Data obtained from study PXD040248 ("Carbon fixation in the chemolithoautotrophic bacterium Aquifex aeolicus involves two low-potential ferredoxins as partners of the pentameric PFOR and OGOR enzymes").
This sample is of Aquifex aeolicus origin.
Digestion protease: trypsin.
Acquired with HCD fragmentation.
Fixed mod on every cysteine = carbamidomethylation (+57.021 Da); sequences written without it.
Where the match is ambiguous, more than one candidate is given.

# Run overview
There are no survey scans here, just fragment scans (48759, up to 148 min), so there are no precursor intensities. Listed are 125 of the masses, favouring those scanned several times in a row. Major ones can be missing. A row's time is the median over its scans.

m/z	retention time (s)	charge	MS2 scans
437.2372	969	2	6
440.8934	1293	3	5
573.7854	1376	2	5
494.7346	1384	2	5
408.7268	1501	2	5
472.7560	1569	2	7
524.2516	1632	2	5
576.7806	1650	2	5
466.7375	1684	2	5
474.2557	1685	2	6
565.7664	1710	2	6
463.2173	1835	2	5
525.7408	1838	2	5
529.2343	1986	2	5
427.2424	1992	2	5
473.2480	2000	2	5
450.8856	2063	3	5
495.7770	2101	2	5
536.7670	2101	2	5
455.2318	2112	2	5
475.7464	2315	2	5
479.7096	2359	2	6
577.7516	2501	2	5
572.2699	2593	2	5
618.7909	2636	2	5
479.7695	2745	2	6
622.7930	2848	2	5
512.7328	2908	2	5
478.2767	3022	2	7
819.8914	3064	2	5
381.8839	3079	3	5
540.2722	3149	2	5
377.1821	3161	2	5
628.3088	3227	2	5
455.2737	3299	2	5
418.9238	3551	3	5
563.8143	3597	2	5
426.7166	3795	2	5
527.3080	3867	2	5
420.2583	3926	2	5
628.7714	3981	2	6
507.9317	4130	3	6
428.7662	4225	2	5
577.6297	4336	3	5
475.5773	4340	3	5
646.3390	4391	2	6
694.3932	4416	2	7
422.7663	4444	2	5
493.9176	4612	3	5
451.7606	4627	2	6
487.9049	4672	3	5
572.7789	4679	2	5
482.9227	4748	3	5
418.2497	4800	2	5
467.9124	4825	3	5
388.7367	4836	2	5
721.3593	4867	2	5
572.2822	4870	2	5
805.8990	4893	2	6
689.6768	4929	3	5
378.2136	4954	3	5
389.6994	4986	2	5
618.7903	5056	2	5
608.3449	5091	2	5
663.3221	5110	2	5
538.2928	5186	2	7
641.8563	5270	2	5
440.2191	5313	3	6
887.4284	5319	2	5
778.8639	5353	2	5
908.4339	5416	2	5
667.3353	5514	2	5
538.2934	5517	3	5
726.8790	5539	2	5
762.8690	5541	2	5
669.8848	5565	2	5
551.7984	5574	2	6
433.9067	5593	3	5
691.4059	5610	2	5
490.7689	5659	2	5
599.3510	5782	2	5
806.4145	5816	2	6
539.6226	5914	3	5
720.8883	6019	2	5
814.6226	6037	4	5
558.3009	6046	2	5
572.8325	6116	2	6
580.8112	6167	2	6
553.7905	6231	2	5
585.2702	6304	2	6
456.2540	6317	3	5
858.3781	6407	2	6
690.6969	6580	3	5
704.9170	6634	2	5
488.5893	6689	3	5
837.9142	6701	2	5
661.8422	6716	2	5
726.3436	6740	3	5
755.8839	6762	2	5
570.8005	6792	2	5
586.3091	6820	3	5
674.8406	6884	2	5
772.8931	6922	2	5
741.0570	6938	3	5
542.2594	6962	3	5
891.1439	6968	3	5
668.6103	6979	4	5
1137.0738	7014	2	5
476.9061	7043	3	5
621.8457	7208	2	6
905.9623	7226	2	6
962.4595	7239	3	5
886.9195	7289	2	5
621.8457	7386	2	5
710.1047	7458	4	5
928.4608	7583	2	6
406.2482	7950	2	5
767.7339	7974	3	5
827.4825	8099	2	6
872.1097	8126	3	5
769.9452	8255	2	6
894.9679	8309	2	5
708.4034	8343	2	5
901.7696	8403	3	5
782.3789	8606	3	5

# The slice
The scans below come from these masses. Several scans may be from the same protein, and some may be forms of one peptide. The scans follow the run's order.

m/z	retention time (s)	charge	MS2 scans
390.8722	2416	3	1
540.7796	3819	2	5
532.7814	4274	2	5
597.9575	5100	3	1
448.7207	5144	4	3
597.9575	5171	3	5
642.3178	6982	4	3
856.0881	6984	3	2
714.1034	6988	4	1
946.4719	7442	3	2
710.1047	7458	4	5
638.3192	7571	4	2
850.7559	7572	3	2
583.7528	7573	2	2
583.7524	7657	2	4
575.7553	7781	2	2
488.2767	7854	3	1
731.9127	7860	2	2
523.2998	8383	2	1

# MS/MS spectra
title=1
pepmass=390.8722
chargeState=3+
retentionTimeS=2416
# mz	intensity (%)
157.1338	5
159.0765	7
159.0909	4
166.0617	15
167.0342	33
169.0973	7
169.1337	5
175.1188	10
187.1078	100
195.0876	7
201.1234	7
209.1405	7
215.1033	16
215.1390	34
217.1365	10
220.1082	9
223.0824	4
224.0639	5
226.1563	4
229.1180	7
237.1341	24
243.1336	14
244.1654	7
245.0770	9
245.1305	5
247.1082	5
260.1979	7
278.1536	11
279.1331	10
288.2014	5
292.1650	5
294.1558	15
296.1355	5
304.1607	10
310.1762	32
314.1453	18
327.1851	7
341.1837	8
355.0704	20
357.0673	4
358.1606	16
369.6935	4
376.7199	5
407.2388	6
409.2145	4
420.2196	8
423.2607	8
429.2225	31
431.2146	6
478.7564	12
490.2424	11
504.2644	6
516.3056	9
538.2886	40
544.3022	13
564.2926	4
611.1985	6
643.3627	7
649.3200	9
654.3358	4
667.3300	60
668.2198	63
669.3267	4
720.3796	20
Ion assignments: 314.15 -> y3 +HGT; 564.29 -> y5 +HI; 720.38 -> y7 +GV; 429.22 -> y8^2 +H; 478.76 -> y9^2 +V; 215.10 -> b2 +DV; 304.16 -> b6^2; 159.08 -> y2-H2O; 296.14 -> y3-H2O; 409.21 -> y4-H2O; 420.22 -> y8-H2O^2; 490.24 -> b5-H2O; 187.11 -> a2; 294.16 -> internal VHG; 407.24 -> internal GVHI; 431.21 -> internal HGVH
Putative peptide: DVVHGVHIHGT (prob. 0.99)
Protein: Cytochrome c oxidase subunit II (coxB2, O67936)

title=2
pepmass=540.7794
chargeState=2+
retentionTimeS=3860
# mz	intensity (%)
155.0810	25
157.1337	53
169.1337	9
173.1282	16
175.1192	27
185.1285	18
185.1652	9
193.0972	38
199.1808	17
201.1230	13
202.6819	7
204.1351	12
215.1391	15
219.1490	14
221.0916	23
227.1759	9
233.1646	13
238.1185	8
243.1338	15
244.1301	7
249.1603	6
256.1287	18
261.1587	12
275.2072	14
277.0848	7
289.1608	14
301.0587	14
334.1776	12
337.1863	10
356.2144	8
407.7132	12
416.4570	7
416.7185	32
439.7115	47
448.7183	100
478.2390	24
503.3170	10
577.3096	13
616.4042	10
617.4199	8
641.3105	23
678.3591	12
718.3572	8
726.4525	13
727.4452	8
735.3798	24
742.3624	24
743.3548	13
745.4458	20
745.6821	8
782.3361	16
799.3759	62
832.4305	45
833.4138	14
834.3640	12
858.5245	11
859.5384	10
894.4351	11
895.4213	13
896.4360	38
Ion assignments: 175.12 -> y1 +R; 641.31 -> y5; 742.36 -> y6 +T; 799.38 -> y7 +G; 896.44 -> y8 +P; 448.72 -> y8^2; 185.13 -> b2 +AI; 478.24 -> y4-CH4SO; 577.31 -> y5-CH4SO; 678.36 -> y6-CH4SO; 735.38 -> y7-CH4SO; 832.43 -> y8-CH4SO; 416.72 -> y8-CH4SO^2; 439.71 -> y8-H2O^2; 157.13 -> a2; 238.12 -> internal PGT-H2O; 256.13 -> internal PGT
Putative peptide: AIPGTVGYM[Oxidation]R (prob. 0.99)
Protein: Cytochrome c oxidase subunit II (coxB2, O67936)

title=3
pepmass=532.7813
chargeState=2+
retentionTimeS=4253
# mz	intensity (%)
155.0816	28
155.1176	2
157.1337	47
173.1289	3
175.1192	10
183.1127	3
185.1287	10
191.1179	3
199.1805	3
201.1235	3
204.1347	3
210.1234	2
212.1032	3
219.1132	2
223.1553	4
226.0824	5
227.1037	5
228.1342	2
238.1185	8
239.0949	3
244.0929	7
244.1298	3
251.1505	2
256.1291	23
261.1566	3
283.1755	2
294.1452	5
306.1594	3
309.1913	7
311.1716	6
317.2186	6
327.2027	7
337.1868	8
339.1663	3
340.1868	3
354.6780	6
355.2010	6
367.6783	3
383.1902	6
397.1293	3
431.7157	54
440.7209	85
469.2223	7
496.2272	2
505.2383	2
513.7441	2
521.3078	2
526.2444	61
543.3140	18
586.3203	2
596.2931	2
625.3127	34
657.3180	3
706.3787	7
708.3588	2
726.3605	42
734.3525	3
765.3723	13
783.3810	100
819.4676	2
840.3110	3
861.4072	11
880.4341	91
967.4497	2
Against scan 2, the neutral mass is about 16.00 Da lighter. Recurring here: that scan's b2 and y1. Moved by the same mass, divided by the ion's charge: scan 2's y5 to 625.31, y6 to 726.36, y7 to 783.38, y8 to 880.43, y8^2 to 440.72.
Ion assignments: 175.12 -> y1 +R; 306.16 -> y2 +M; 469.22 -> y3 +Y; 526.24 -> y4 +G; 625.31 -> y5 +V; 726.36 -> y6 +T; 783.38 -> y7 +G; 880.43 -> y8 +P; 440.72 -> y8^2; 185.13 -> b2 +AI; 354.68 -> y6-H2O^2; 765.37 -> y7-H2O; 383.19 -> y7-H2O^2; 431.72 -> y8-H2O^2; 521.31 -> b6-H2O; 157.13 -> a2; 155.08 -> internal PG; 173.13 -> internal TV-CO; 183.11 -> internal TV-H2O; 201.12 -> internal TV; 238.12 -> internal PGT-H2O; 256.13 -> internal PGT
Putative peptide: AIPGTVGYMR (prob. 0.99)
Protein: Cytochrome c oxidase subunit II (coxB2, O67936)

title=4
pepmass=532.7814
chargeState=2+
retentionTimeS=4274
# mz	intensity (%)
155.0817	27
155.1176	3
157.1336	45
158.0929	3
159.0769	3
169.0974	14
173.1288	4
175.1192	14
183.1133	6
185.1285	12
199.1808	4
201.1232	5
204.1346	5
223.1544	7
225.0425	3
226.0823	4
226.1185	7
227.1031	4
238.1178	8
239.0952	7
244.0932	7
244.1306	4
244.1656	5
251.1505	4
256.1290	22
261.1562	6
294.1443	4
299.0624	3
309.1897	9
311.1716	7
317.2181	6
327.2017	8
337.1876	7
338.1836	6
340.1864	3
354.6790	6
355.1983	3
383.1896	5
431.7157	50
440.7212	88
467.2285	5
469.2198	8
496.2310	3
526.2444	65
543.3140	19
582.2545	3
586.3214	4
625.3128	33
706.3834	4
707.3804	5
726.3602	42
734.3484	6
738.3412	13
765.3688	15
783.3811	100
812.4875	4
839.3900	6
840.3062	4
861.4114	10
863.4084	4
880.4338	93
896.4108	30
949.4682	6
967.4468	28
The same precursor as scan 3 and at about the same time. Shared peaks include that scan's y1, y3, y4, y5, y6, y7, y8 and y8^2.
Ion assignments: 175.12 -> y1 +R; 469.22 -> y3 +YM; 526.24 -> y4 +G; 625.31 -> y5 +V; 726.36 -> y6 +T; 783.38 -> y7 +G; 880.43 -> y8 +P; 440.72 -> y8^2; 185.13 -> b2 +AI; 158.09 -> y1-NH3; 354.68 -> y6-H2O^2; 765.37 -> y7-H2O; 383.19 -> y7-H2O^2; 863.41 -> y8-NH3; 431.72 -> y8-H2O^2; 157.13 -> a2; 155.08 -> internal PG; 159.08 -> internal GT; 173.13 -> internal TV-CO; 183.11 -> internal TV-H2O; 201.12 -> internal TV; 238.12 -> internal PGT-H2O; 256.13 -> internal PGT; 355.20 -> internal PGTV
Putative peptide: AIPGTVGYMR (prob. 0.99)
Protein: Cytochrome c oxidase subunit II (coxB2, O67936)

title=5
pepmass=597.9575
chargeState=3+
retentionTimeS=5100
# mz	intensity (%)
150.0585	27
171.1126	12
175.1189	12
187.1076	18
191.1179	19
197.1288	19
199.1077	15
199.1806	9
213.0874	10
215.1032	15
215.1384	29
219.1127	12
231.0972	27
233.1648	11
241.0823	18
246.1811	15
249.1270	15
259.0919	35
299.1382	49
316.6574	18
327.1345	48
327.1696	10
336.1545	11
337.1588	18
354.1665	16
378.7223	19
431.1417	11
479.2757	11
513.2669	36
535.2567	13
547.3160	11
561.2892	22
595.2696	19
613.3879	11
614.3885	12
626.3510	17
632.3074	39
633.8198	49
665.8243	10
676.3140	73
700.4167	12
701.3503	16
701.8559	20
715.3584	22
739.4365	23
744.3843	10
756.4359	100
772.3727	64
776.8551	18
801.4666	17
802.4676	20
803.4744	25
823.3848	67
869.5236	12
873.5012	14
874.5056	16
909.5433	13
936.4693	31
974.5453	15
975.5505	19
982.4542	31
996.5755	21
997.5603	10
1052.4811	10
Ion assignments: 150.06 -> y1 +M; 249.13 -> y2 +V; 215.10 -> b2 +DV; 744.38 -> b7; 633.82 -> b12^2; 715.36 -> b13^2 +Y; 772.37 -> b14^2 +N; 187.11 -> a2
Putative peptide: DVVHGVHIHGTNYNVM (prob. 0.85)
Protein: Cytochrome c oxidase subunit II (coxB2, O67936)

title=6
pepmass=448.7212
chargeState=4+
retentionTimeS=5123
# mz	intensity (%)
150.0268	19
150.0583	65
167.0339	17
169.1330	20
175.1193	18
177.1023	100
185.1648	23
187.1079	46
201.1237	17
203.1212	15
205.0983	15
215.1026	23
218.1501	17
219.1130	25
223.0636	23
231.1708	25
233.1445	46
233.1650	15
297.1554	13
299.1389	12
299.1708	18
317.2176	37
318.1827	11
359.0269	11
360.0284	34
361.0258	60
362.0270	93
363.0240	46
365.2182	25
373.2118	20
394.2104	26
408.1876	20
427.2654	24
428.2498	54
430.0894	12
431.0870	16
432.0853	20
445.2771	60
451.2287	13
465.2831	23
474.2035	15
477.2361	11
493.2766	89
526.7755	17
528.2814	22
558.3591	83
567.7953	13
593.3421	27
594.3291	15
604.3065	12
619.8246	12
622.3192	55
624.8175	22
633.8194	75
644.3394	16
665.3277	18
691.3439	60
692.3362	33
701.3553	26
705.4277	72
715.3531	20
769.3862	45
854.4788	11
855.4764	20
Same neutral mass as scan 5, at another charge and at about the same time. Shared peaks include that scan's b2, b12^2, b13^2 and y1.
Ion assignments: 150.06 -> y1 +M; 215.10 -> b2 +DV; 451.23 -> b4 +VH; 633.82 -> b12^2; 715.35 -> b13^2 +Y; 477.24 -> b13^3; 567.80 -> b11-H2O^2; 624.82 -> b12-H2O^2; 187.11 -> a2
Putative peptide: DVVHGVHIHGTNYNVM (prob. 0.60)
Protein: Cytochrome c oxidase subunit II (coxB2, O67936), if the peptide is right

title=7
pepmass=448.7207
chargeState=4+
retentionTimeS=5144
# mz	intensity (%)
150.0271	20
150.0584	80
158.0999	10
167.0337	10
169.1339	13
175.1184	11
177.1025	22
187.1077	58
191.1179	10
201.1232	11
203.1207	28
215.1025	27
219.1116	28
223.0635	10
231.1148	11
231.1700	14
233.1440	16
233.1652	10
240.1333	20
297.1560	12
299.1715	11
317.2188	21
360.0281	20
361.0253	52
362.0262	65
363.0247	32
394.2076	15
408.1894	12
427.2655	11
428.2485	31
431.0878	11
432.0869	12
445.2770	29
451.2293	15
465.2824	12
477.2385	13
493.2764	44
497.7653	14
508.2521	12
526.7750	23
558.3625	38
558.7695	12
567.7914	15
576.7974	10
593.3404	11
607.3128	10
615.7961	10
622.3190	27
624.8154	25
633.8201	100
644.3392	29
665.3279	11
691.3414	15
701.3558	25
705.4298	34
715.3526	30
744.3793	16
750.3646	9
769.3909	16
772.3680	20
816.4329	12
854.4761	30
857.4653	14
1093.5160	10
Same neutral mass as scan 5, at another charge. The peaks in common include that scan's b2, b7, b12^2, b13^2, b14^2 and y1.
Ion assignments: 150.06 -> y1 +M; 215.10 -> b2 +DV; 451.23 -> b4 +VH; 508.25 -> b5 +G; 744.38 -> b7 +VH; 857.47 -> b8 +I; 497.77 -> b9^2 +H; 576.80 -> b11^2 +GT; 633.82 -> b12^2 +N; 715.35 -> b13^2 +Y; 477.24 -> b13^3; 772.37 -> b14^2 +N; 231.11 -> y2-H2O; 567.79 -> b11-H2O^2; 624.82 -> b12-H2O^2; 187.11 -> a2
Putative peptide: DVVHGVHIHGTNYNVM (prob. 0.99)
Protein: Cytochrome c oxidase subunit II (coxB2, O67936)

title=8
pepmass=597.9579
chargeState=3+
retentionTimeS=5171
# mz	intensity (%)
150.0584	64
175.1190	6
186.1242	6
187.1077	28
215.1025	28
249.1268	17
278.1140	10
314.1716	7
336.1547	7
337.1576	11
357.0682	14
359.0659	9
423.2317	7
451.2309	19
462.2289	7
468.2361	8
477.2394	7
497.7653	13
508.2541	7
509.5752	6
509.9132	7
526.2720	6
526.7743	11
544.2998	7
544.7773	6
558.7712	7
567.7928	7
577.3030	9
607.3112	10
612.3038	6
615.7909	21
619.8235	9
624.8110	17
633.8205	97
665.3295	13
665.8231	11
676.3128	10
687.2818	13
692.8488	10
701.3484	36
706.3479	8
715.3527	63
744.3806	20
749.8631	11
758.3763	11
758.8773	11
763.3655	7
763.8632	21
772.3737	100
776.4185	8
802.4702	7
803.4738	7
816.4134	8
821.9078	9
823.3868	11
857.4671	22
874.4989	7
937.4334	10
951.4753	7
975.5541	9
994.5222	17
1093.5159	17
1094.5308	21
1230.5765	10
Same precursor as scan 5. The peaks in common include that scan's b2, b7, b12^2, b13^2, b14^2, y1 and y2.
Ion assignments: 150.06 -> y1 +M; 249.13 -> y2 +V; 215.10 -> b2 +DV; 314.17 -> b3 +V; 451.23 -> b4 +H; 508.25 -> b5 +G; 744.38 -> b7 +VH; 857.47 -> b8 +I; 994.52 -> b9 +H; 497.77 -> b9^2; 526.27 -> b10^2 +G; 633.82 -> b12^2 +TN; 715.35 -> b13^2 +Y; 772.37 -> b14^2 +N; 821.91 -> b15^2 +V; 567.79 -> b11-H2O^2; 624.81 -> b12-H2O^2; 706.35 -> b13-H2O^2; 763.37 -> b14-H2O^2; 763.86 -> b14-NH3^2; 187.11 -> a2; 278.11 -> internal NY
Putative peptide: DVVHGVHIHGTNYNVM (prob. 0.99)
Protein: Cytochrome c oxidase subunit II (coxB2, O67936)

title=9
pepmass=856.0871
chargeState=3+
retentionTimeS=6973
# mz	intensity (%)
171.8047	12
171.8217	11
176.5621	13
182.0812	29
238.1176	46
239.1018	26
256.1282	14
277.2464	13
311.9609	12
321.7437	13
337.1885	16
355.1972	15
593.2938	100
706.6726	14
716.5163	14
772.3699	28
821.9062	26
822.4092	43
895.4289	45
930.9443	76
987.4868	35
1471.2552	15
Ion assignments: 182.08 -> y1 +Y; 239.10 -> y2 +G; 593.29 -> y6; 772.37 -> b14^2; 821.91 -> b15^2 +V; 895.43 -> b16^2 +M[Oxidation]; 930.94 -> b17^2 +A; 987.49 -> b18^2 +I; 238.12 -> internal PGT-H2O; 256.13 -> internal PGT; 355.20 -> internal PGTV; 822.41 -> b15^2 13C
Putative peptide: DVVHGVHIHGTNYNVM[Oxidation]AIPGTVGY (prob. 0.90)
Protein: Cytochrome c oxidase subunit II (coxB2, O67936)

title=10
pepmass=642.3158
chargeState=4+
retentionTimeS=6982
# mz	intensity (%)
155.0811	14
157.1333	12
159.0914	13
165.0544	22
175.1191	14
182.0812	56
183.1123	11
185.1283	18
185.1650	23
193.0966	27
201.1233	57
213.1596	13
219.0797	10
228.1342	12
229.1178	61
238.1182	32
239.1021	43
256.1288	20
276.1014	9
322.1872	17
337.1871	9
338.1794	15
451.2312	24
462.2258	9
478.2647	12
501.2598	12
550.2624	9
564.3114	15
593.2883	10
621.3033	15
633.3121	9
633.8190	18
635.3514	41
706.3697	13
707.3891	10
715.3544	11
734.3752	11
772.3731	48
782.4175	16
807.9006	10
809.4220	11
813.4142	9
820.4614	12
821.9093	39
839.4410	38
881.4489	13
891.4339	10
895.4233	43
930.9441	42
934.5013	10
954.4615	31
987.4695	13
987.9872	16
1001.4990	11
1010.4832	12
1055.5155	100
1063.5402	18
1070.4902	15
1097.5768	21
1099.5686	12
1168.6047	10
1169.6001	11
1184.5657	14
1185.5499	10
The same neutral mass as scan 9, at another charge and at about the same time. Shared peaks include scan 9's b14^2, b15^2, b16^2, b17^2, b18^2, y1, y2 and y6.
Ion assignments: 182.08 -> y1 +Y; 239.10 -> y2 +G; 593.29 -> y6; 706.37 -> y7 +I; 451.23 -> b4; 633.82 -> b12^2; 715.35 -> b13^2 +Y; 772.37 -> b14^2 +N; 821.91 -> b15^2 +V; 895.42 -> b16^2 +M[Oxidation]; 930.94 -> b17^2 +A; 987.47 -> b18^2 +I; 839.44 -> b8-H2O; 1055.52 -> b20-H2O^2; 1184.57 -> b23-NH3^2; 238.12 -> internal PGT-H2O; 256.13 -> internal PGT
Putative peptide: DVVHGVHIHGTNYNVM[Oxidation]AIPGTVGY (prob. 0.90)
Protein: Cytochrome c oxidase subunit II (coxB2, O67936)

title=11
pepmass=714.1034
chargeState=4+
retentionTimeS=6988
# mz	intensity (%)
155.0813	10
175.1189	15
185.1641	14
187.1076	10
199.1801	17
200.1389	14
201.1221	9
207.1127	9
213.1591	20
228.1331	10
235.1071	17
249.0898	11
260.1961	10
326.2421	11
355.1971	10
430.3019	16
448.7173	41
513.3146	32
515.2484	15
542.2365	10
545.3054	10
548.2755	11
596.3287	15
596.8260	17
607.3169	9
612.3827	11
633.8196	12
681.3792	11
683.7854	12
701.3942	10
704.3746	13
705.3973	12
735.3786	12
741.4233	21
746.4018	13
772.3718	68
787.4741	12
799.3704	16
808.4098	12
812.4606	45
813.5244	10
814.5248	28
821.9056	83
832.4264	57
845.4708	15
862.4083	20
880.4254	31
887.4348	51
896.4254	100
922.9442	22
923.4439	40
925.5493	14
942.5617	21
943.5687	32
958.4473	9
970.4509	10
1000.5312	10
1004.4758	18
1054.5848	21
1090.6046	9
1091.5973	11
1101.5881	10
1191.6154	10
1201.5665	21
Relative to scan 10, this peptide measures about 287.15 Da heavier. The peaks in common include scan 10's b12^2, b14^2 and b15^2.
Ion assignments: 175.12 -> y1 +R; 542.24 -> y4 +GYM[Oxidation]; 799.37 -> y7 +GTV; 896.43 -> y8 +P; 448.72 -> y8^2; 880.43 -> y24^3; 607.32 -> b6; 633.82 -> b12^2; 772.37 -> b14^2 +YN; 515.25 -> b14^3; 821.91 -> b15^2 +V; 548.28 -> b15^3; 887.43 -> b16^2 +M; 922.94 -> b17^2 +A; 735.38 -> y7-CH4SO; 832.43 -> y8-CH4SO; 187.11 -> a2; 355.20 -> internal PGTV; 923.44 -> b17^2 13C
Putative peptide: DVVHGVHIHGTNYNVMAIPGTVGYM[Oxidation]R (prob. 0.90)
Protein: Cytochrome c oxidase subunit II (coxB2, O67936)

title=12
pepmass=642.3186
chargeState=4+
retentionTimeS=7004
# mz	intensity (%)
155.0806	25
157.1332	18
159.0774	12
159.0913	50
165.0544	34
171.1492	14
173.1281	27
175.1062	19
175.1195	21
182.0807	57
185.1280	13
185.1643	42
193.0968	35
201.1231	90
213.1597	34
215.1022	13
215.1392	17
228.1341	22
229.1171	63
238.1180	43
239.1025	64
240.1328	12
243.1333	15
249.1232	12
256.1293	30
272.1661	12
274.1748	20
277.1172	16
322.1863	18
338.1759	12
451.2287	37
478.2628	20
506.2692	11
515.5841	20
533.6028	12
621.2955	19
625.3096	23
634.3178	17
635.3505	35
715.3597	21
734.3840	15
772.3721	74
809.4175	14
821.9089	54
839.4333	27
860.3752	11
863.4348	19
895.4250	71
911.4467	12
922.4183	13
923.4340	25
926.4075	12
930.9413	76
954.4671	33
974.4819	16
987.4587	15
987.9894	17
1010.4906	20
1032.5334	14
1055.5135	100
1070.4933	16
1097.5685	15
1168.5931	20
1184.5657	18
The same neutral mass as scan 9, at another charge. Recurring here: that scan's b14^2, b15^2, b16^2, b17^2, y1 and y2.
Ion assignments: 182.08 -> y1 +Y; 239.10 -> y2 +G; 215.10 -> b2 +DV; 451.23 -> b4 +VH; 772.37 -> b14^2; 821.91 -> b15^2 +V; 895.43 -> b16^2 +M[Oxidation]; 930.94 -> b17^2 +A; 625.31 -> b12-NH3^2; 1055.51 -> b20-H2O^2; 238.12 -> internal PGT-H2O; 256.13 -> internal PGT
Putative peptide: DVVHGVHIHGTNYNVM[Oxidation]AIPGTVGY (prob. 0.90)
Protein: Cytochrome c oxidase subunit II (coxB2, O67936)

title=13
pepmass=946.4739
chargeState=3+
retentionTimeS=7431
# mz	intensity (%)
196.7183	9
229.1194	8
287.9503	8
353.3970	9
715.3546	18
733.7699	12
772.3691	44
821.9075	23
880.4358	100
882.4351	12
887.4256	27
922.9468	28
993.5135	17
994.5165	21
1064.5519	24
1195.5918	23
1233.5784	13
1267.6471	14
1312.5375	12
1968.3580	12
Relative to scan 11, this peptide measures about 15.98 Da lighter. Recurring here: scan 11's b14^2, b15^2, b16^2 and b17^2. Shifted by that mass: scan 11's y8 to 880.44.
Ion assignments: 880.44 -> y8; 993.51 -> y9 +I; 1064.55 -> y10 +A; 1195.59 -> y11 +M; 994.52 -> b9; 715.35 -> b13^2; 772.37 -> b14^2 +N; 821.91 -> b15^2 +V; 887.43 -> b16^2 +M; 922.95 -> b17^2 +A
Putative peptide: DVVHGVHIHGTNYNVMAIPGTVGYMR (prob. 0.90)
Protein: Cytochrome c oxidase subunit II (coxB2, O67936)

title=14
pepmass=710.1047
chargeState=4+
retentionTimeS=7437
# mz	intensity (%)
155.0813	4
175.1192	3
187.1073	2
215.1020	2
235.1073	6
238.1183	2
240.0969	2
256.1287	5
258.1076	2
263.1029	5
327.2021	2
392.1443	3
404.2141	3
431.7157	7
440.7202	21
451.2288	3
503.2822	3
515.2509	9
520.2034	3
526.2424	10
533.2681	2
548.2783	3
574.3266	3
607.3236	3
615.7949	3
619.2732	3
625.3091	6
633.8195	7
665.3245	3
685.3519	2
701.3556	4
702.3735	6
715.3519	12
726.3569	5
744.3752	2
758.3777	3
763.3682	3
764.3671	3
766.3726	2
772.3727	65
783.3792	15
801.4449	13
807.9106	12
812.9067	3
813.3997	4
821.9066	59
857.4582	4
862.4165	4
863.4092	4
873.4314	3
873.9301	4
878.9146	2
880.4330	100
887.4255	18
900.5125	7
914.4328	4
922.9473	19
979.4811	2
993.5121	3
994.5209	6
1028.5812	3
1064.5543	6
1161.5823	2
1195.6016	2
The same neutral mass as scan 13, in a different charge state and at about the same time. Recurring here: scan 13's b14^2, b15^2, b16^2, b17^2, y8, y9, y10 and y11.
Ion assignments: 175.12 -> y1 +R; 526.24 -> y4 +GYM; 625.31 -> y5 +V; 726.36 -> y6 +T; 783.38 -> y7 +G; 880.43 -> y8 +P; 440.72 -> y8^2; 993.51 -> y9 +I; 1064.55 -> y10 +A; 1195.60 -> y11 +M; 215.10 -> b2 +DV; 451.23 -> b4 +VH; 607.32 -> b6 +GV; 744.38 -> b7 +H; 857.46 -> b8 +I; 994.52 -> b9 +H; 633.82 -> b12^2 +GTN; 715.35 -> b13^2 +Y; 772.37 -> b14^2 +N; 515.25 -> b14^3; 821.91 -> b15^2 +V; 548.28 -> b15^3; 887.43 -> b16^2 +M; 922.95 -> b17^2 +A; 979.48 -> b18^2 +I; 862.42 -> y8-H2O; 863.41 -> y8-NH3; 431.72 -> y8-H2O^2; 763.37 -> b14-H2O^2; 812.91 -> b15-H2O^2; 813.40 -> b15-NH3^2; 878.91 -> b16-NH3^2; 914.43 -> b17-NH3^2; 187.11 -> a2; 155.08 -> internal PG; 238.12 -> internal PGT-H2O; 256.13 -> internal PGT
Putative peptide: DVVHGVHIHGTNYNVMAIPGTVGYMR (prob. 0.99)
Protein: Cytochrome c oxidase subunit II (coxB2, O67936)

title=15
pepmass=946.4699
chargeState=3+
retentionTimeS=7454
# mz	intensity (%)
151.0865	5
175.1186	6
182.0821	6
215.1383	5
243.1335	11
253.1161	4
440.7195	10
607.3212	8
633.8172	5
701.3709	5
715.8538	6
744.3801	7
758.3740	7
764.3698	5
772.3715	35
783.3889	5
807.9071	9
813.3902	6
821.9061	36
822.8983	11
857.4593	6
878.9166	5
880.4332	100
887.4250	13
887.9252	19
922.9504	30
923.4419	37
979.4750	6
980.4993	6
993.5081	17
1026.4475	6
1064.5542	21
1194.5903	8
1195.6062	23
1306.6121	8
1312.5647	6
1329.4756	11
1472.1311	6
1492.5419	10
Same neutral mass as scan 14, in a different charge state and at about the same time. The peaks in common include that scan's b18^2, y1, y7, y8, y8^2, y9, y10 and y11.
Ion assignments: 175.12 -> y1 +R; 783.39 -> y7; 880.43 -> y8 +P; 440.72 -> y8^2; 993.51 -> y9 +I; 1064.55 -> y10 +A; 1195.61 -> y11 +M; 607.32 -> b6; 744.38 -> b7 +H; 857.46 -> b8 +I; 633.82 -> b12^2; 772.37 -> b14^2 +YN; 821.91 -> b15^2 +V; 887.43 -> b16^2 +M; 922.95 -> b17^2 +A; 979.48 -> b18^2 +I; 813.39 -> b15-NH3^2; 878.92 -> b16-NH3^2; 887.93 -> b16^2 13C
Putative peptide: DVVHGVHIHGTNYNVMAIPGTVGYMR (prob. 0.90)
Protein: Cytochrome c oxidase subunit II (coxB2, O67936)

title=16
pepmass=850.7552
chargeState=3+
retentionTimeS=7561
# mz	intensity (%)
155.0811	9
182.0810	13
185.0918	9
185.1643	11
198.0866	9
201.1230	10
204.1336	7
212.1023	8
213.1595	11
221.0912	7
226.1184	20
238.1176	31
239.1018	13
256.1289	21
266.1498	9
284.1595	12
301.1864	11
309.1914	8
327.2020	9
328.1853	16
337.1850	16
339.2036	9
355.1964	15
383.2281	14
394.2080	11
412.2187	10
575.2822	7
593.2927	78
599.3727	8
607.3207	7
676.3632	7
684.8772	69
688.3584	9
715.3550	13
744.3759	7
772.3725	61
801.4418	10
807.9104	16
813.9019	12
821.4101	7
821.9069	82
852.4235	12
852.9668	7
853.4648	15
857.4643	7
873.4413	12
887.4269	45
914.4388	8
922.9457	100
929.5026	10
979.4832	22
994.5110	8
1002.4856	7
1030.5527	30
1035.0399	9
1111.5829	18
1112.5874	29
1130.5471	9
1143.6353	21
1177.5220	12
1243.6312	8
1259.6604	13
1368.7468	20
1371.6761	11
Compared with scan 10, the neutral mass is about 15.99 Da lighter. Shared peaks include scan 10's b13^2, b14^2, b15^2, y1, y2 and y6. Moved by the same mass, divided by the ion's charge: scan 10's b16^2 to 887.43, b17^2 to 922.95, b18^2 to 979.48.
Ion assignments: 182.08 -> y1 +Y; 239.10 -> y2 +G; 593.29 -> y6; 226.12 -> b4^2; 607.32 -> b6 +GV; 744.38 -> b7 +H; 857.46 -> b8 +I; 994.51 -> b9 +H; 715.36 -> b13^2; 772.37 -> b14^2 +N; 821.91 -> b15^2 +V; 887.43 -> b16^2 +M; 922.95 -> b17^2 +A; 979.48 -> b18^2 +I; 221.09 -> y2-H2O; 575.28 -> y6-H2O; 688.36 -> y7-H2O; 914.44 -> b17-NH3^2; 155.08 -> internal PG; 201.12 -> internal TV; 238.12 -> internal PGT-H2O; 256.13 -> internal PGT; 339.20 -> internal AIPG; 355.20 -> internal PGTV; 412.22 -> internal PGTVG
Putative peptide: DVVHGVHIHGTNYNVMAIPGTVGY (prob. 0.99)
Protein: Cytochrome c oxidase subunit II (coxB2, O67936)

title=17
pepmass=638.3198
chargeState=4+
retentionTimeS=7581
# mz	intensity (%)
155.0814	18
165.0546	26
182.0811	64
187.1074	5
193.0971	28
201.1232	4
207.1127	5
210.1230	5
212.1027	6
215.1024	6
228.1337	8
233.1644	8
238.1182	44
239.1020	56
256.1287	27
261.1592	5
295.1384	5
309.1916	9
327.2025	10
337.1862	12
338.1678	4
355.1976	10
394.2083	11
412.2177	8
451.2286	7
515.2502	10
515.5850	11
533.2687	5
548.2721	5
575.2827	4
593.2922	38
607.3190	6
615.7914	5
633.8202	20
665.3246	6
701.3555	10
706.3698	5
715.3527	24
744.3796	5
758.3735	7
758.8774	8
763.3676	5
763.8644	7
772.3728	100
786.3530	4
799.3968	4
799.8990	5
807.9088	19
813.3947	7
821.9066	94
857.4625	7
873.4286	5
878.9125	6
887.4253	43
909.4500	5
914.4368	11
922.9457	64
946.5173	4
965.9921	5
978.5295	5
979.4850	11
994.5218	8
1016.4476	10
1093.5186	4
Same neutral mass as scan 16, in a different charge state and at about the same time. The peaks in common include that scan's b14^2, b15^2, b16^2, b17^2, b18^2, y1, y2 and y6.
Ion assignments: 182.08 -> y1 +Y; 239.10 -> y2 +G; 338.17 -> y3 +V; 593.29 -> y6 +PGT; 706.37 -> y7 +I; 215.10 -> b2 +DV; 451.23 -> b4 +VH; 607.32 -> b6 +GV; 744.38 -> b7 +H; 857.46 -> b8 +I; 994.52 -> b9 +H; 633.82 -> b12^2 +GTN; 715.35 -> b13^2 +Y; 772.37 -> b14^2 +N; 515.25 -> b14^3; 821.91 -> b15^2 +V; 548.27 -> b15^3; 887.43 -> b16^2 +M; 922.95 -> b17^2 +A; 979.49 -> b18^2 +I; 575.28 -> y6-H2O; 763.37 -> b14-H2O^2; 763.86 -> b14-NH3^2; 813.39 -> b15-NH3^2; 878.91 -> b16-NH3^2; 914.44 -> b17-NH3^2; 187.11 -> a2; 155.08 -> internal PG; 201.12 -> internal TV; 238.12 -> internal PGT-H2O; 256.13 -> internal PGT; 355.20 -> internal PGTV; 412.22 -> internal PGTVG; 515.59 -> b14^3 13C
Putative peptide: DVVHGVHIHGTNYNVMAIPGTVGY (prob. 0.99)
Protein: Cytochrome c oxidase subunit II (coxB2, O67936)

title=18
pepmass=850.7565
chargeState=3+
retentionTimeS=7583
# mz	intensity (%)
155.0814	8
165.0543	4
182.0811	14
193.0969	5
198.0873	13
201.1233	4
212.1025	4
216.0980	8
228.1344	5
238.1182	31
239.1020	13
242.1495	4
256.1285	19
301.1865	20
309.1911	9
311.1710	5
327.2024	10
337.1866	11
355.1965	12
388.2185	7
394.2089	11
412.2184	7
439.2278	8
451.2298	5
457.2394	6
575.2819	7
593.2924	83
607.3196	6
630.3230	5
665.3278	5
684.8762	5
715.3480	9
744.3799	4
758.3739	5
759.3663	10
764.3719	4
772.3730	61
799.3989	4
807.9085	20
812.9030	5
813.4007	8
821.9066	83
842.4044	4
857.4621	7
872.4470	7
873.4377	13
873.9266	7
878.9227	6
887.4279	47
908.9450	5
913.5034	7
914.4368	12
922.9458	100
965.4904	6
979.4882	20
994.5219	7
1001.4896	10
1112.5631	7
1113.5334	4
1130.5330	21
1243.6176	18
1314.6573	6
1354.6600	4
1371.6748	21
Same neutral mass as scan 17, in a different charge state and at about the same time. The peaks in common include scan 17's b14^2, b15^2, b16^2, b17^2, b18^2, y1, y2 and y6.
Ion assignments: 182.08 -> y1 +Y; 239.10 -> y2 +G; 593.29 -> y6; 451.23 -> b4; 607.32 -> b6 +GV; 744.38 -> b7 +H; 857.46 -> b8 +I; 994.52 -> b9 +H; 715.35 -> b13^2; 772.37 -> b14^2 +N; 821.91 -> b15^2 +V; 887.43 -> b16^2 +M; 922.95 -> b17^2 +A; 979.49 -> b18^2 +I; 575.28 -> y6-H2O; 812.90 -> b15-H2O^2; 813.40 -> b15-NH3^2; 878.92 -> b16-NH3^2; 914.44 -> b17-NH3^2; 155.08 -> internal PG; 198.09 -> internal TN-H2O; 201.12 -> internal TV; 216.10 -> internal TN; 238.12 -> internal PGT-H2O; 256.13 -> internal PGT; 355.20 -> internal PGTV; 412.22 -> internal PGTVG
Putative peptide: DVVHGVHIHGTNYNVMAIPGTVGY (prob. 0.99)
Protein: Cytochrome c oxidase subunit II (coxB2, O67936)

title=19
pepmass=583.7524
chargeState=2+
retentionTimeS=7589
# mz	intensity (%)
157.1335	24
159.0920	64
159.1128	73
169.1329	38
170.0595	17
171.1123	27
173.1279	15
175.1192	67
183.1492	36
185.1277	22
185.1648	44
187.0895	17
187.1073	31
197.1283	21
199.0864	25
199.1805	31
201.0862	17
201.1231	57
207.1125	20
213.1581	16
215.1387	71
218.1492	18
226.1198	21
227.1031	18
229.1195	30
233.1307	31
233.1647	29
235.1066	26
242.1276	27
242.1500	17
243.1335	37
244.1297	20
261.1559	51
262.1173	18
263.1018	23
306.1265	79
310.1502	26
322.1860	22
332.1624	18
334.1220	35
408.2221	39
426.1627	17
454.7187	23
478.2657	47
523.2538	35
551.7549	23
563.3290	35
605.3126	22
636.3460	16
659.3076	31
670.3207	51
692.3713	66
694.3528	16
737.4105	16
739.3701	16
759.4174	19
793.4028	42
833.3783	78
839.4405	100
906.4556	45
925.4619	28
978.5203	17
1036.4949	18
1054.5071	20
Ion assignments: 261.16 -> y2 +NK; 408.22 -> y3 +F; 523.25 -> y4 +D; 670.32 -> y5 +F; 833.38 -> y6 +Y; 334.12 -> b2 +M[Oxidation]W; 244.13 -> y2-NH3; 306.13 -> a2; 551.75 -> prec-CH4SO^2; 426.16 -> internal YFD; 159.09 -> imm(W)
Putative peptide: M[Oxidation]WYFDFNK (prob. 0.99)
Protein: Cytochrome c oxidase subunit II (coxB2, O67936)

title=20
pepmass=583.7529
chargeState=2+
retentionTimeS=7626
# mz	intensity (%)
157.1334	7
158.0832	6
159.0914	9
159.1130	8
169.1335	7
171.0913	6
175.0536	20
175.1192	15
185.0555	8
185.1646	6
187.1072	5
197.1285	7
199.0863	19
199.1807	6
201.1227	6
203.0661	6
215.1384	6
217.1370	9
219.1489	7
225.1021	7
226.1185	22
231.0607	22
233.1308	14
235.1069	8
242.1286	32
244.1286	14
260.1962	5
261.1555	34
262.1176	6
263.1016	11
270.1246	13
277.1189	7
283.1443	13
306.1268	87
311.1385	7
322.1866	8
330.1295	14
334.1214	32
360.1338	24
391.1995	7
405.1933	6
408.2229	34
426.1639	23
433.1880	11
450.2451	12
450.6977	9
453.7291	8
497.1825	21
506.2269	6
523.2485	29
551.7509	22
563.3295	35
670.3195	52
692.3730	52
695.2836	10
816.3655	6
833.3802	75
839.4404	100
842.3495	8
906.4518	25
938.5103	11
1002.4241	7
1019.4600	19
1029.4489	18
Same precursor as scan 19. The peaks in common include that scan's b2, y2, y3, y4, y5 and y6.
Ion assignments: 261.16 -> y2 +NK; 408.22 -> y3 +F; 523.25 -> y4 +D; 670.32 -> y5 +F; 833.38 -> y6 +Y; 1019.46 -> y7 +W; 334.12 -> b2 +M[Oxidation]W; 497.18 -> b3 +Y; 244.13 -> y2-NH3; 391.20 -> y3-NH3; 506.23 -> y4-NH3; 1002.42 -> y7-NH3; 270.12 -> b2-CH4SO; 433.19 -> b3-CH4SO; 695.28 -> b5-CH4SO; 842.35 -> b6-CH4SO; 306.13 -> a2; 551.75 -> prec-CH4SO^2; 426.16 -> internal YFD; 159.09 -> imm(W)
Putative peptide: M[Oxidation]WYFDFNK (prob. 0.99)
Protein: Cytochrome c oxidase subunit II (coxB2, O67936)

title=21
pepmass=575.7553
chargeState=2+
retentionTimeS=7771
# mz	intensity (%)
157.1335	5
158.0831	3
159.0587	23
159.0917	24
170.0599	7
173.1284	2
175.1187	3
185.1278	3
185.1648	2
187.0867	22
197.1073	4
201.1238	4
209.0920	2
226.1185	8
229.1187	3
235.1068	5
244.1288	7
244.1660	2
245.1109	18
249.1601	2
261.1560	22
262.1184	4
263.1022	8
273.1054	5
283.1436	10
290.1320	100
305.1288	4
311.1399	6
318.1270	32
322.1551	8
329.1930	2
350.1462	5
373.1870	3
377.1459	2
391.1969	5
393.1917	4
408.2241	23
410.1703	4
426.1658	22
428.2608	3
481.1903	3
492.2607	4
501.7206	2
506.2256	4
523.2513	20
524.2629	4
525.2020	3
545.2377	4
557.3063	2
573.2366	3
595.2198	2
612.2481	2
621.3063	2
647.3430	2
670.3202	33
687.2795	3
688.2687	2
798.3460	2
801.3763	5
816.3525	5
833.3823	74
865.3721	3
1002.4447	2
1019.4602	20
Compared with scan 19, the neutral mass is about 15.99 Da lighter. Shared peaks include that scan's y2, y3, y4, y5 and y6. Shifted by that mass: scan 19's b2 to 318.13.
Ion assignments: 261.16 -> y2 +NK; 408.22 -> y3 +F; 523.25 -> y4 +D; 670.32 -> y5 +F; 833.38 -> y6 +Y; 1019.46 -> y7 +W; 318.13 -> b2 +MW; 481.19 -> b3 +Y; 244.13 -> y2-NH3; 391.20 -> y3-NH3; 506.23 -> y4-NH3; 816.35 -> y6-NH3; 1002.44 -> y7-NH3; 501.72 -> y7-NH3^2; 290.13 -> a2; 235.11 -> internal FD-CO; 262.12 -> internal FN; 263.10 -> internal FD; 283.14 -> internal YF-CO; 311.14 -> internal YF; 377.15 -> internal DFN; 410.17 -> internal FDF; 426.17 -> internal YFD; 573.24 -> internal YFDF; 612.25 -> internal WYFD; 159.09 -> imm(W)
Putative peptide: MWYFDFNK (prob. 0.99)
Protein: Cytochrome c oxidase subunit II (coxB2, O67936)

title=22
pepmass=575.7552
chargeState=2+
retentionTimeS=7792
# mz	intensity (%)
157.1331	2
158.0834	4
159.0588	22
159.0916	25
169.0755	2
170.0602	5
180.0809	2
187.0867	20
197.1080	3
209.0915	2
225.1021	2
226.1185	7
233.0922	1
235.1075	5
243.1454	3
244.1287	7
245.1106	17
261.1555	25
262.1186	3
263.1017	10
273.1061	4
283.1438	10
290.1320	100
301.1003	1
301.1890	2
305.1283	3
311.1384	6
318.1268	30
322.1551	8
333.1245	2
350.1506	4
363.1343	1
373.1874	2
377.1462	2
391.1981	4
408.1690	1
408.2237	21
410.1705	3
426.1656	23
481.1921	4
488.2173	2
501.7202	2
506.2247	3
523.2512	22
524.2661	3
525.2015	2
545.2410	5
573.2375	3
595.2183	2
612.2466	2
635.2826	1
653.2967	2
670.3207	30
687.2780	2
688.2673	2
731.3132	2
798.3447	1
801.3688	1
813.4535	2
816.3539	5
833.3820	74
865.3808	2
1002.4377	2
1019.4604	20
Same precursor as scan 21 and at about the same time. Recurring here: that scan's b2, b3, y2, y3, y4, y5, y6 and y7.
Ion assignments: 261.16 -> y2 +NK; 408.22 -> y3 +F; 523.25 -> y4 +D; 670.32 -> y5 +F; 833.38 -> y6 +Y; 1019.46 -> y7 +W; 318.13 -> b2 +MW; 481.19 -> b3 +Y; 243.15 -> y2-H2O; 244.13 -> y2-NH3; 391.20 -> y3-NH3; 506.22 -> y4-NH3; 653.30 -> y5-NH3; 816.35 -> y6-NH3; 1002.44 -> y7-NH3; 501.72 -> y7-NH3^2; 290.13 -> a2; 235.11 -> internal FD-CO; 262.12 -> internal FN; 263.10 -> internal FD; 283.14 -> internal YF-CO; 311.14 -> internal YF; 322.16 -> internal WY-CO; 350.15 -> internal WY; 377.15 -> internal DFN; 410.17 -> internal FDF; 426.17 -> internal YFD; 573.24 -> internal YFDF; 612.25 -> internal WYFD; 159.09 -> imm(W)
Putative peptide: MWYFDFNK (prob. 0.99)
Protein: Cytochrome c oxidase subunit II (coxB2, O67936)

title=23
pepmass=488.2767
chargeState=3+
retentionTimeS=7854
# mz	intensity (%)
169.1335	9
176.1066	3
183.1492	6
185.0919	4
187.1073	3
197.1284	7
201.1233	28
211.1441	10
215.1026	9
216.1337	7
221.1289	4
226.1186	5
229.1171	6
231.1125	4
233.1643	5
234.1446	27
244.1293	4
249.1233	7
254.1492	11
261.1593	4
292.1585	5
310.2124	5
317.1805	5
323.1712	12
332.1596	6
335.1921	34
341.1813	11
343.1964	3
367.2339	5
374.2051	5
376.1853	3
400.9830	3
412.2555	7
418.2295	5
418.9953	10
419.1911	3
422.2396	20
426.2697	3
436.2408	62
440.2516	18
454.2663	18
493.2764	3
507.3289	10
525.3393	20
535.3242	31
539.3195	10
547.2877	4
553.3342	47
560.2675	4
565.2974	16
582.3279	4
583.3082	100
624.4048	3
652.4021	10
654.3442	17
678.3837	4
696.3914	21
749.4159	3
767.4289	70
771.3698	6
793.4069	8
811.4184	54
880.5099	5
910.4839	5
Ion assignments: 234.14 -> y2 +SK; 335.19 -> y3 +T; 436.24 -> y4 +T; 583.31 -> y5 +F; 292.16 -> y5^2; 696.39 -> y6 +I; 811.42 -> y7 +D; 910.48 -> y8 +V; 211.14 -> b2 +IP; 310.21 -> b3 +V; 367.23 -> b4 +G; 454.27 -> b5 +S; 553.33 -> b6 +V; 652.40 -> b7 +V; 767.43 -> b8 +D; 880.51 -> b9 +I; 216.13 -> y2-H2O; 317.18 -> y3-H2O; 418.23 -> y4-H2O; 565.30 -> y5-H2O; 678.38 -> y6-H2O; 793.41 -> y7-H2O; 535.32 -> b6-H2O; 749.42 -> b8-H2O; 183.15 -> a2; 426.27 -> a5; 525.34 -> a6; 624.40 -> a7; 169.13 -> internal PV-CO; 187.11 -> internal SV; 197.13 -> internal PV; 201.12 -> internal DI-CO; 215.10 -> internal VD; 221.13 -> internal FT-CO; 226.12 -> internal VGS-H2O; 229.12 -> internal DI; 231.11 -> internal FT-H2O; 233.16 -> internal IF-CO; 244.13 -> internal VGS; 249.12 -> internal FT; 254.15 -> internal PVG; 261.16 -> internal IF; 341.18 -> internal PVGS; 343.20 -> internal VGSV; 376.19 -> internal DIF; 440.25 -> internal PVGSV; 539.32 -> internal PVGSVV
Putative peptide: IPVGSVVDIFTTSK (prob. 0.99)
Protein: Cytochrome c oxidase subunit II (coxB2, O67936)

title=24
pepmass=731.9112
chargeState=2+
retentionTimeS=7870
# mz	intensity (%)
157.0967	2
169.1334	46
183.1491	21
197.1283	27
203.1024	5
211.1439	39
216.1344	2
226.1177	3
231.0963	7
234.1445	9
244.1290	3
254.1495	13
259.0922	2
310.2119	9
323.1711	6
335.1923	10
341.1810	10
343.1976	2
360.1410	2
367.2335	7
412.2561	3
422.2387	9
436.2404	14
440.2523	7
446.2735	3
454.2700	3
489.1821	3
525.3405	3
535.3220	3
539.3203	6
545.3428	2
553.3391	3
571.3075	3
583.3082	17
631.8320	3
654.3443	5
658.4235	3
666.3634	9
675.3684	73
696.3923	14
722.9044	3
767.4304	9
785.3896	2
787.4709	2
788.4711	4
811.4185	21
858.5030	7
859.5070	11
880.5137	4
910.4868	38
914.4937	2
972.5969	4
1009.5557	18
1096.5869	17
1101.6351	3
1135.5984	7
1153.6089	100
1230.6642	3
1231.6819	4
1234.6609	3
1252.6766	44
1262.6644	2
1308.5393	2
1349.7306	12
The same neutral mass as scan 23, at another charge and at about the same time. Shared peaks include that scan's b9, y2, y3, y4, y5, y6, y7 and y8.
Ion assignments: 234.14 -> y2 +SK; 335.19 -> y3 +T; 436.24 -> y4 +T; 583.31 -> y5 +F; 696.39 -> y6 +I; 811.42 -> y7 +D; 910.49 -> y8 +V; 1009.56 -> y9 +V; 1096.59 -> y10 +S; 1153.61 -> y11 +G; 1252.68 -> y12 +V; 1349.73 -> y13 +P; 675.37 -> y13^2; 211.14 -> b2 +IP; 310.21 -> b3 +V; 367.23 -> b4 +G; 454.27 -> b5 +S; 553.34 -> b6 +V; 767.43 -> b8 +VD; 880.51 -> b9 +I; 216.13 -> y2-H2O; 1135.60 -> y11-H2O; 1234.66 -> y12-H2O; 666.36 -> y13-H2O^2; 535.32 -> b6-H2O; 183.15 -> a2; 525.34 -> a6; 722.90 -> prec-H2O^2; 157.10 -> internal VG; 169.13 -> internal PV-CO; 197.13 -> internal PV; 203.10 -> internal TT; 226.12 -> internal VGS-H2O; 244.13 -> internal VGS; 254.15 -> internal PVG; 341.18 -> internal PVGS; 343.20 -> internal VGSV; 440.25 -> internal PVGSV; 539.32 -> internal PVGSVV
Putative peptide: IPVGSVVDIFTTSK (prob. 0.99)
Protein: Cytochrome c oxidase subunit II (coxB2, O67936)
Apparently also in the isolation window: TEEEIAELVGLTR, 2+, precursor 730.39. Ions: 231.10 -> b2; 360.14 -> b3; 446.27 -> y4; 489.18 -> b4; 545.34 -> y5; 658.42 -> y6; 787.47 -> y7; 858.50 -> y8

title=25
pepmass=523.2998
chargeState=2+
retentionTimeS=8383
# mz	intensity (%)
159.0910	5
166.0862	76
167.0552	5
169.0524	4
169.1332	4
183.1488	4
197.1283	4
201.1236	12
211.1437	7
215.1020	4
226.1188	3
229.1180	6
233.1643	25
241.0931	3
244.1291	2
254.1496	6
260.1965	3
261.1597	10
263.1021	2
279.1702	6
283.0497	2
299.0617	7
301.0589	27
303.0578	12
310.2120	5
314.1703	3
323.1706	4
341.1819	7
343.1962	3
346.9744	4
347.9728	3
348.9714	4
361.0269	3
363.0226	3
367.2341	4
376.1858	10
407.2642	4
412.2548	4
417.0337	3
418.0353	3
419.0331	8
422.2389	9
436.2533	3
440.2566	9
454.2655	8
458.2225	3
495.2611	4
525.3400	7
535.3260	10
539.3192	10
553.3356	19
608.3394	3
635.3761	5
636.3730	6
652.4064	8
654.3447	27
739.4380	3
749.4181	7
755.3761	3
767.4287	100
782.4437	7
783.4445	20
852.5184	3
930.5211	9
Compared with scan 24, this peptide measures about 417.22 Da lighter. The peaks in common include scan 24's b2, b3, b4, b5, b6 and b8. Shifted by that mass: that scan's y5 to 166.09 (y1 here), y6 to 279.17 (y2 here).
Ion assignments: 166.09 -> y1 +F; 279.17 -> y2 +I; 211.14 -> b2 +IP; 310.21 -> b3 +V; 367.23 -> b4 +G; 454.27 -> b5 +S; 553.34 -> b6 +V; 652.41 -> b7 +V; 767.43 -> b8 +D; 261.16 -> y2-H2O; 376.19 -> y3-H2O; 436.25 -> b5-H2O; 535.33 -> b6-H2O; 749.42 -> b8-H2O; 183.15 -> a2; 525.34 -> a6; 739.44 -> a8; 169.13 -> internal PV-CO; 197.13 -> internal PV; 201.12 -> internal DI-CO; 215.10 -> internal VD; 226.12 -> internal VGS-H2O; 229.12 -> internal DI; 244.13 -> internal VGS; 254.15 -> internal PVG; 314.17 -> internal VVD; 341.18 -> internal PVGS; 343.20 -> internal VGSV; 539.32 -> internal PVGSVV
Putative peptide: IPVGSVVDIF (prob. 0.98)
Protein: Cytochrome c oxidase subunit II (coxB2, O67936)

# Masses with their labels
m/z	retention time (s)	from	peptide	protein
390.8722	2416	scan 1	DVVHGVHIHGT	coxB2
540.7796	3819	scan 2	AIPGTVGYM[Oxidation]R	coxB2
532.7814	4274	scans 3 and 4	AIPGTVGYMR	coxB2
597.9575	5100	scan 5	DVVHGVHIHGTNYNVM	coxB2
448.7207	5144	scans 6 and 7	DVVHGVHIHGTNYNVM	coxB2
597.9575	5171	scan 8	DVVHGVHIHGTNYNVM	coxB2
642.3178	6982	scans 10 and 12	DVVHGVHIHGTNYNVM[Oxidation]AIPGTVGY	coxB2
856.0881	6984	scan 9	DVVHGVHIHGTNYNVM[Oxidation]AIPGTVGY	coxB2
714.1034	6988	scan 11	DVVHGVHIHGTNYNVMAIPGTVGYM[Oxidation]R	coxB2
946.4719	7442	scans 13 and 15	DVVHGVHIHGTNYNVMAIPGTVGYMR	coxB2
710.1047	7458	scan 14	DVVHGVHIHGTNYNVMAIPGTVGYMR	coxB2
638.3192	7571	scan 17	DVVHGVHIHGTNYNVMAIPGTVGY	coxB2
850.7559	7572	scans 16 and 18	DVVHGVHIHGTNYNVMAIPGTVGY	coxB2
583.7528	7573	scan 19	M[Oxidation]WYFDFNK	coxB2
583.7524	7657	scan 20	M[Oxidation]WYFDFNK	coxB2
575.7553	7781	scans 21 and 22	MWYFDFNK	coxB2
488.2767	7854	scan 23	IPVGSVVDIFTTSK	coxB2
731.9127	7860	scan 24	IPVGSVVDIFTTSK	coxB2
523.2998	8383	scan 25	IPVGSVVDIF	coxB2

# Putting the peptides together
- Scans 1, 2, 3, 4, 5, 7, 8, 9, 10, 11, 12, 13, 14, 15, 16, 17, 18, 19, 20, 21, 22, 23, 24 and 25: 8 peptides of Cytochrome c oxidase subunit II (coxB2, O67936). These scans cover residues 1-8 and 15-54 of its 85 residues. Scan 6 may belong here too.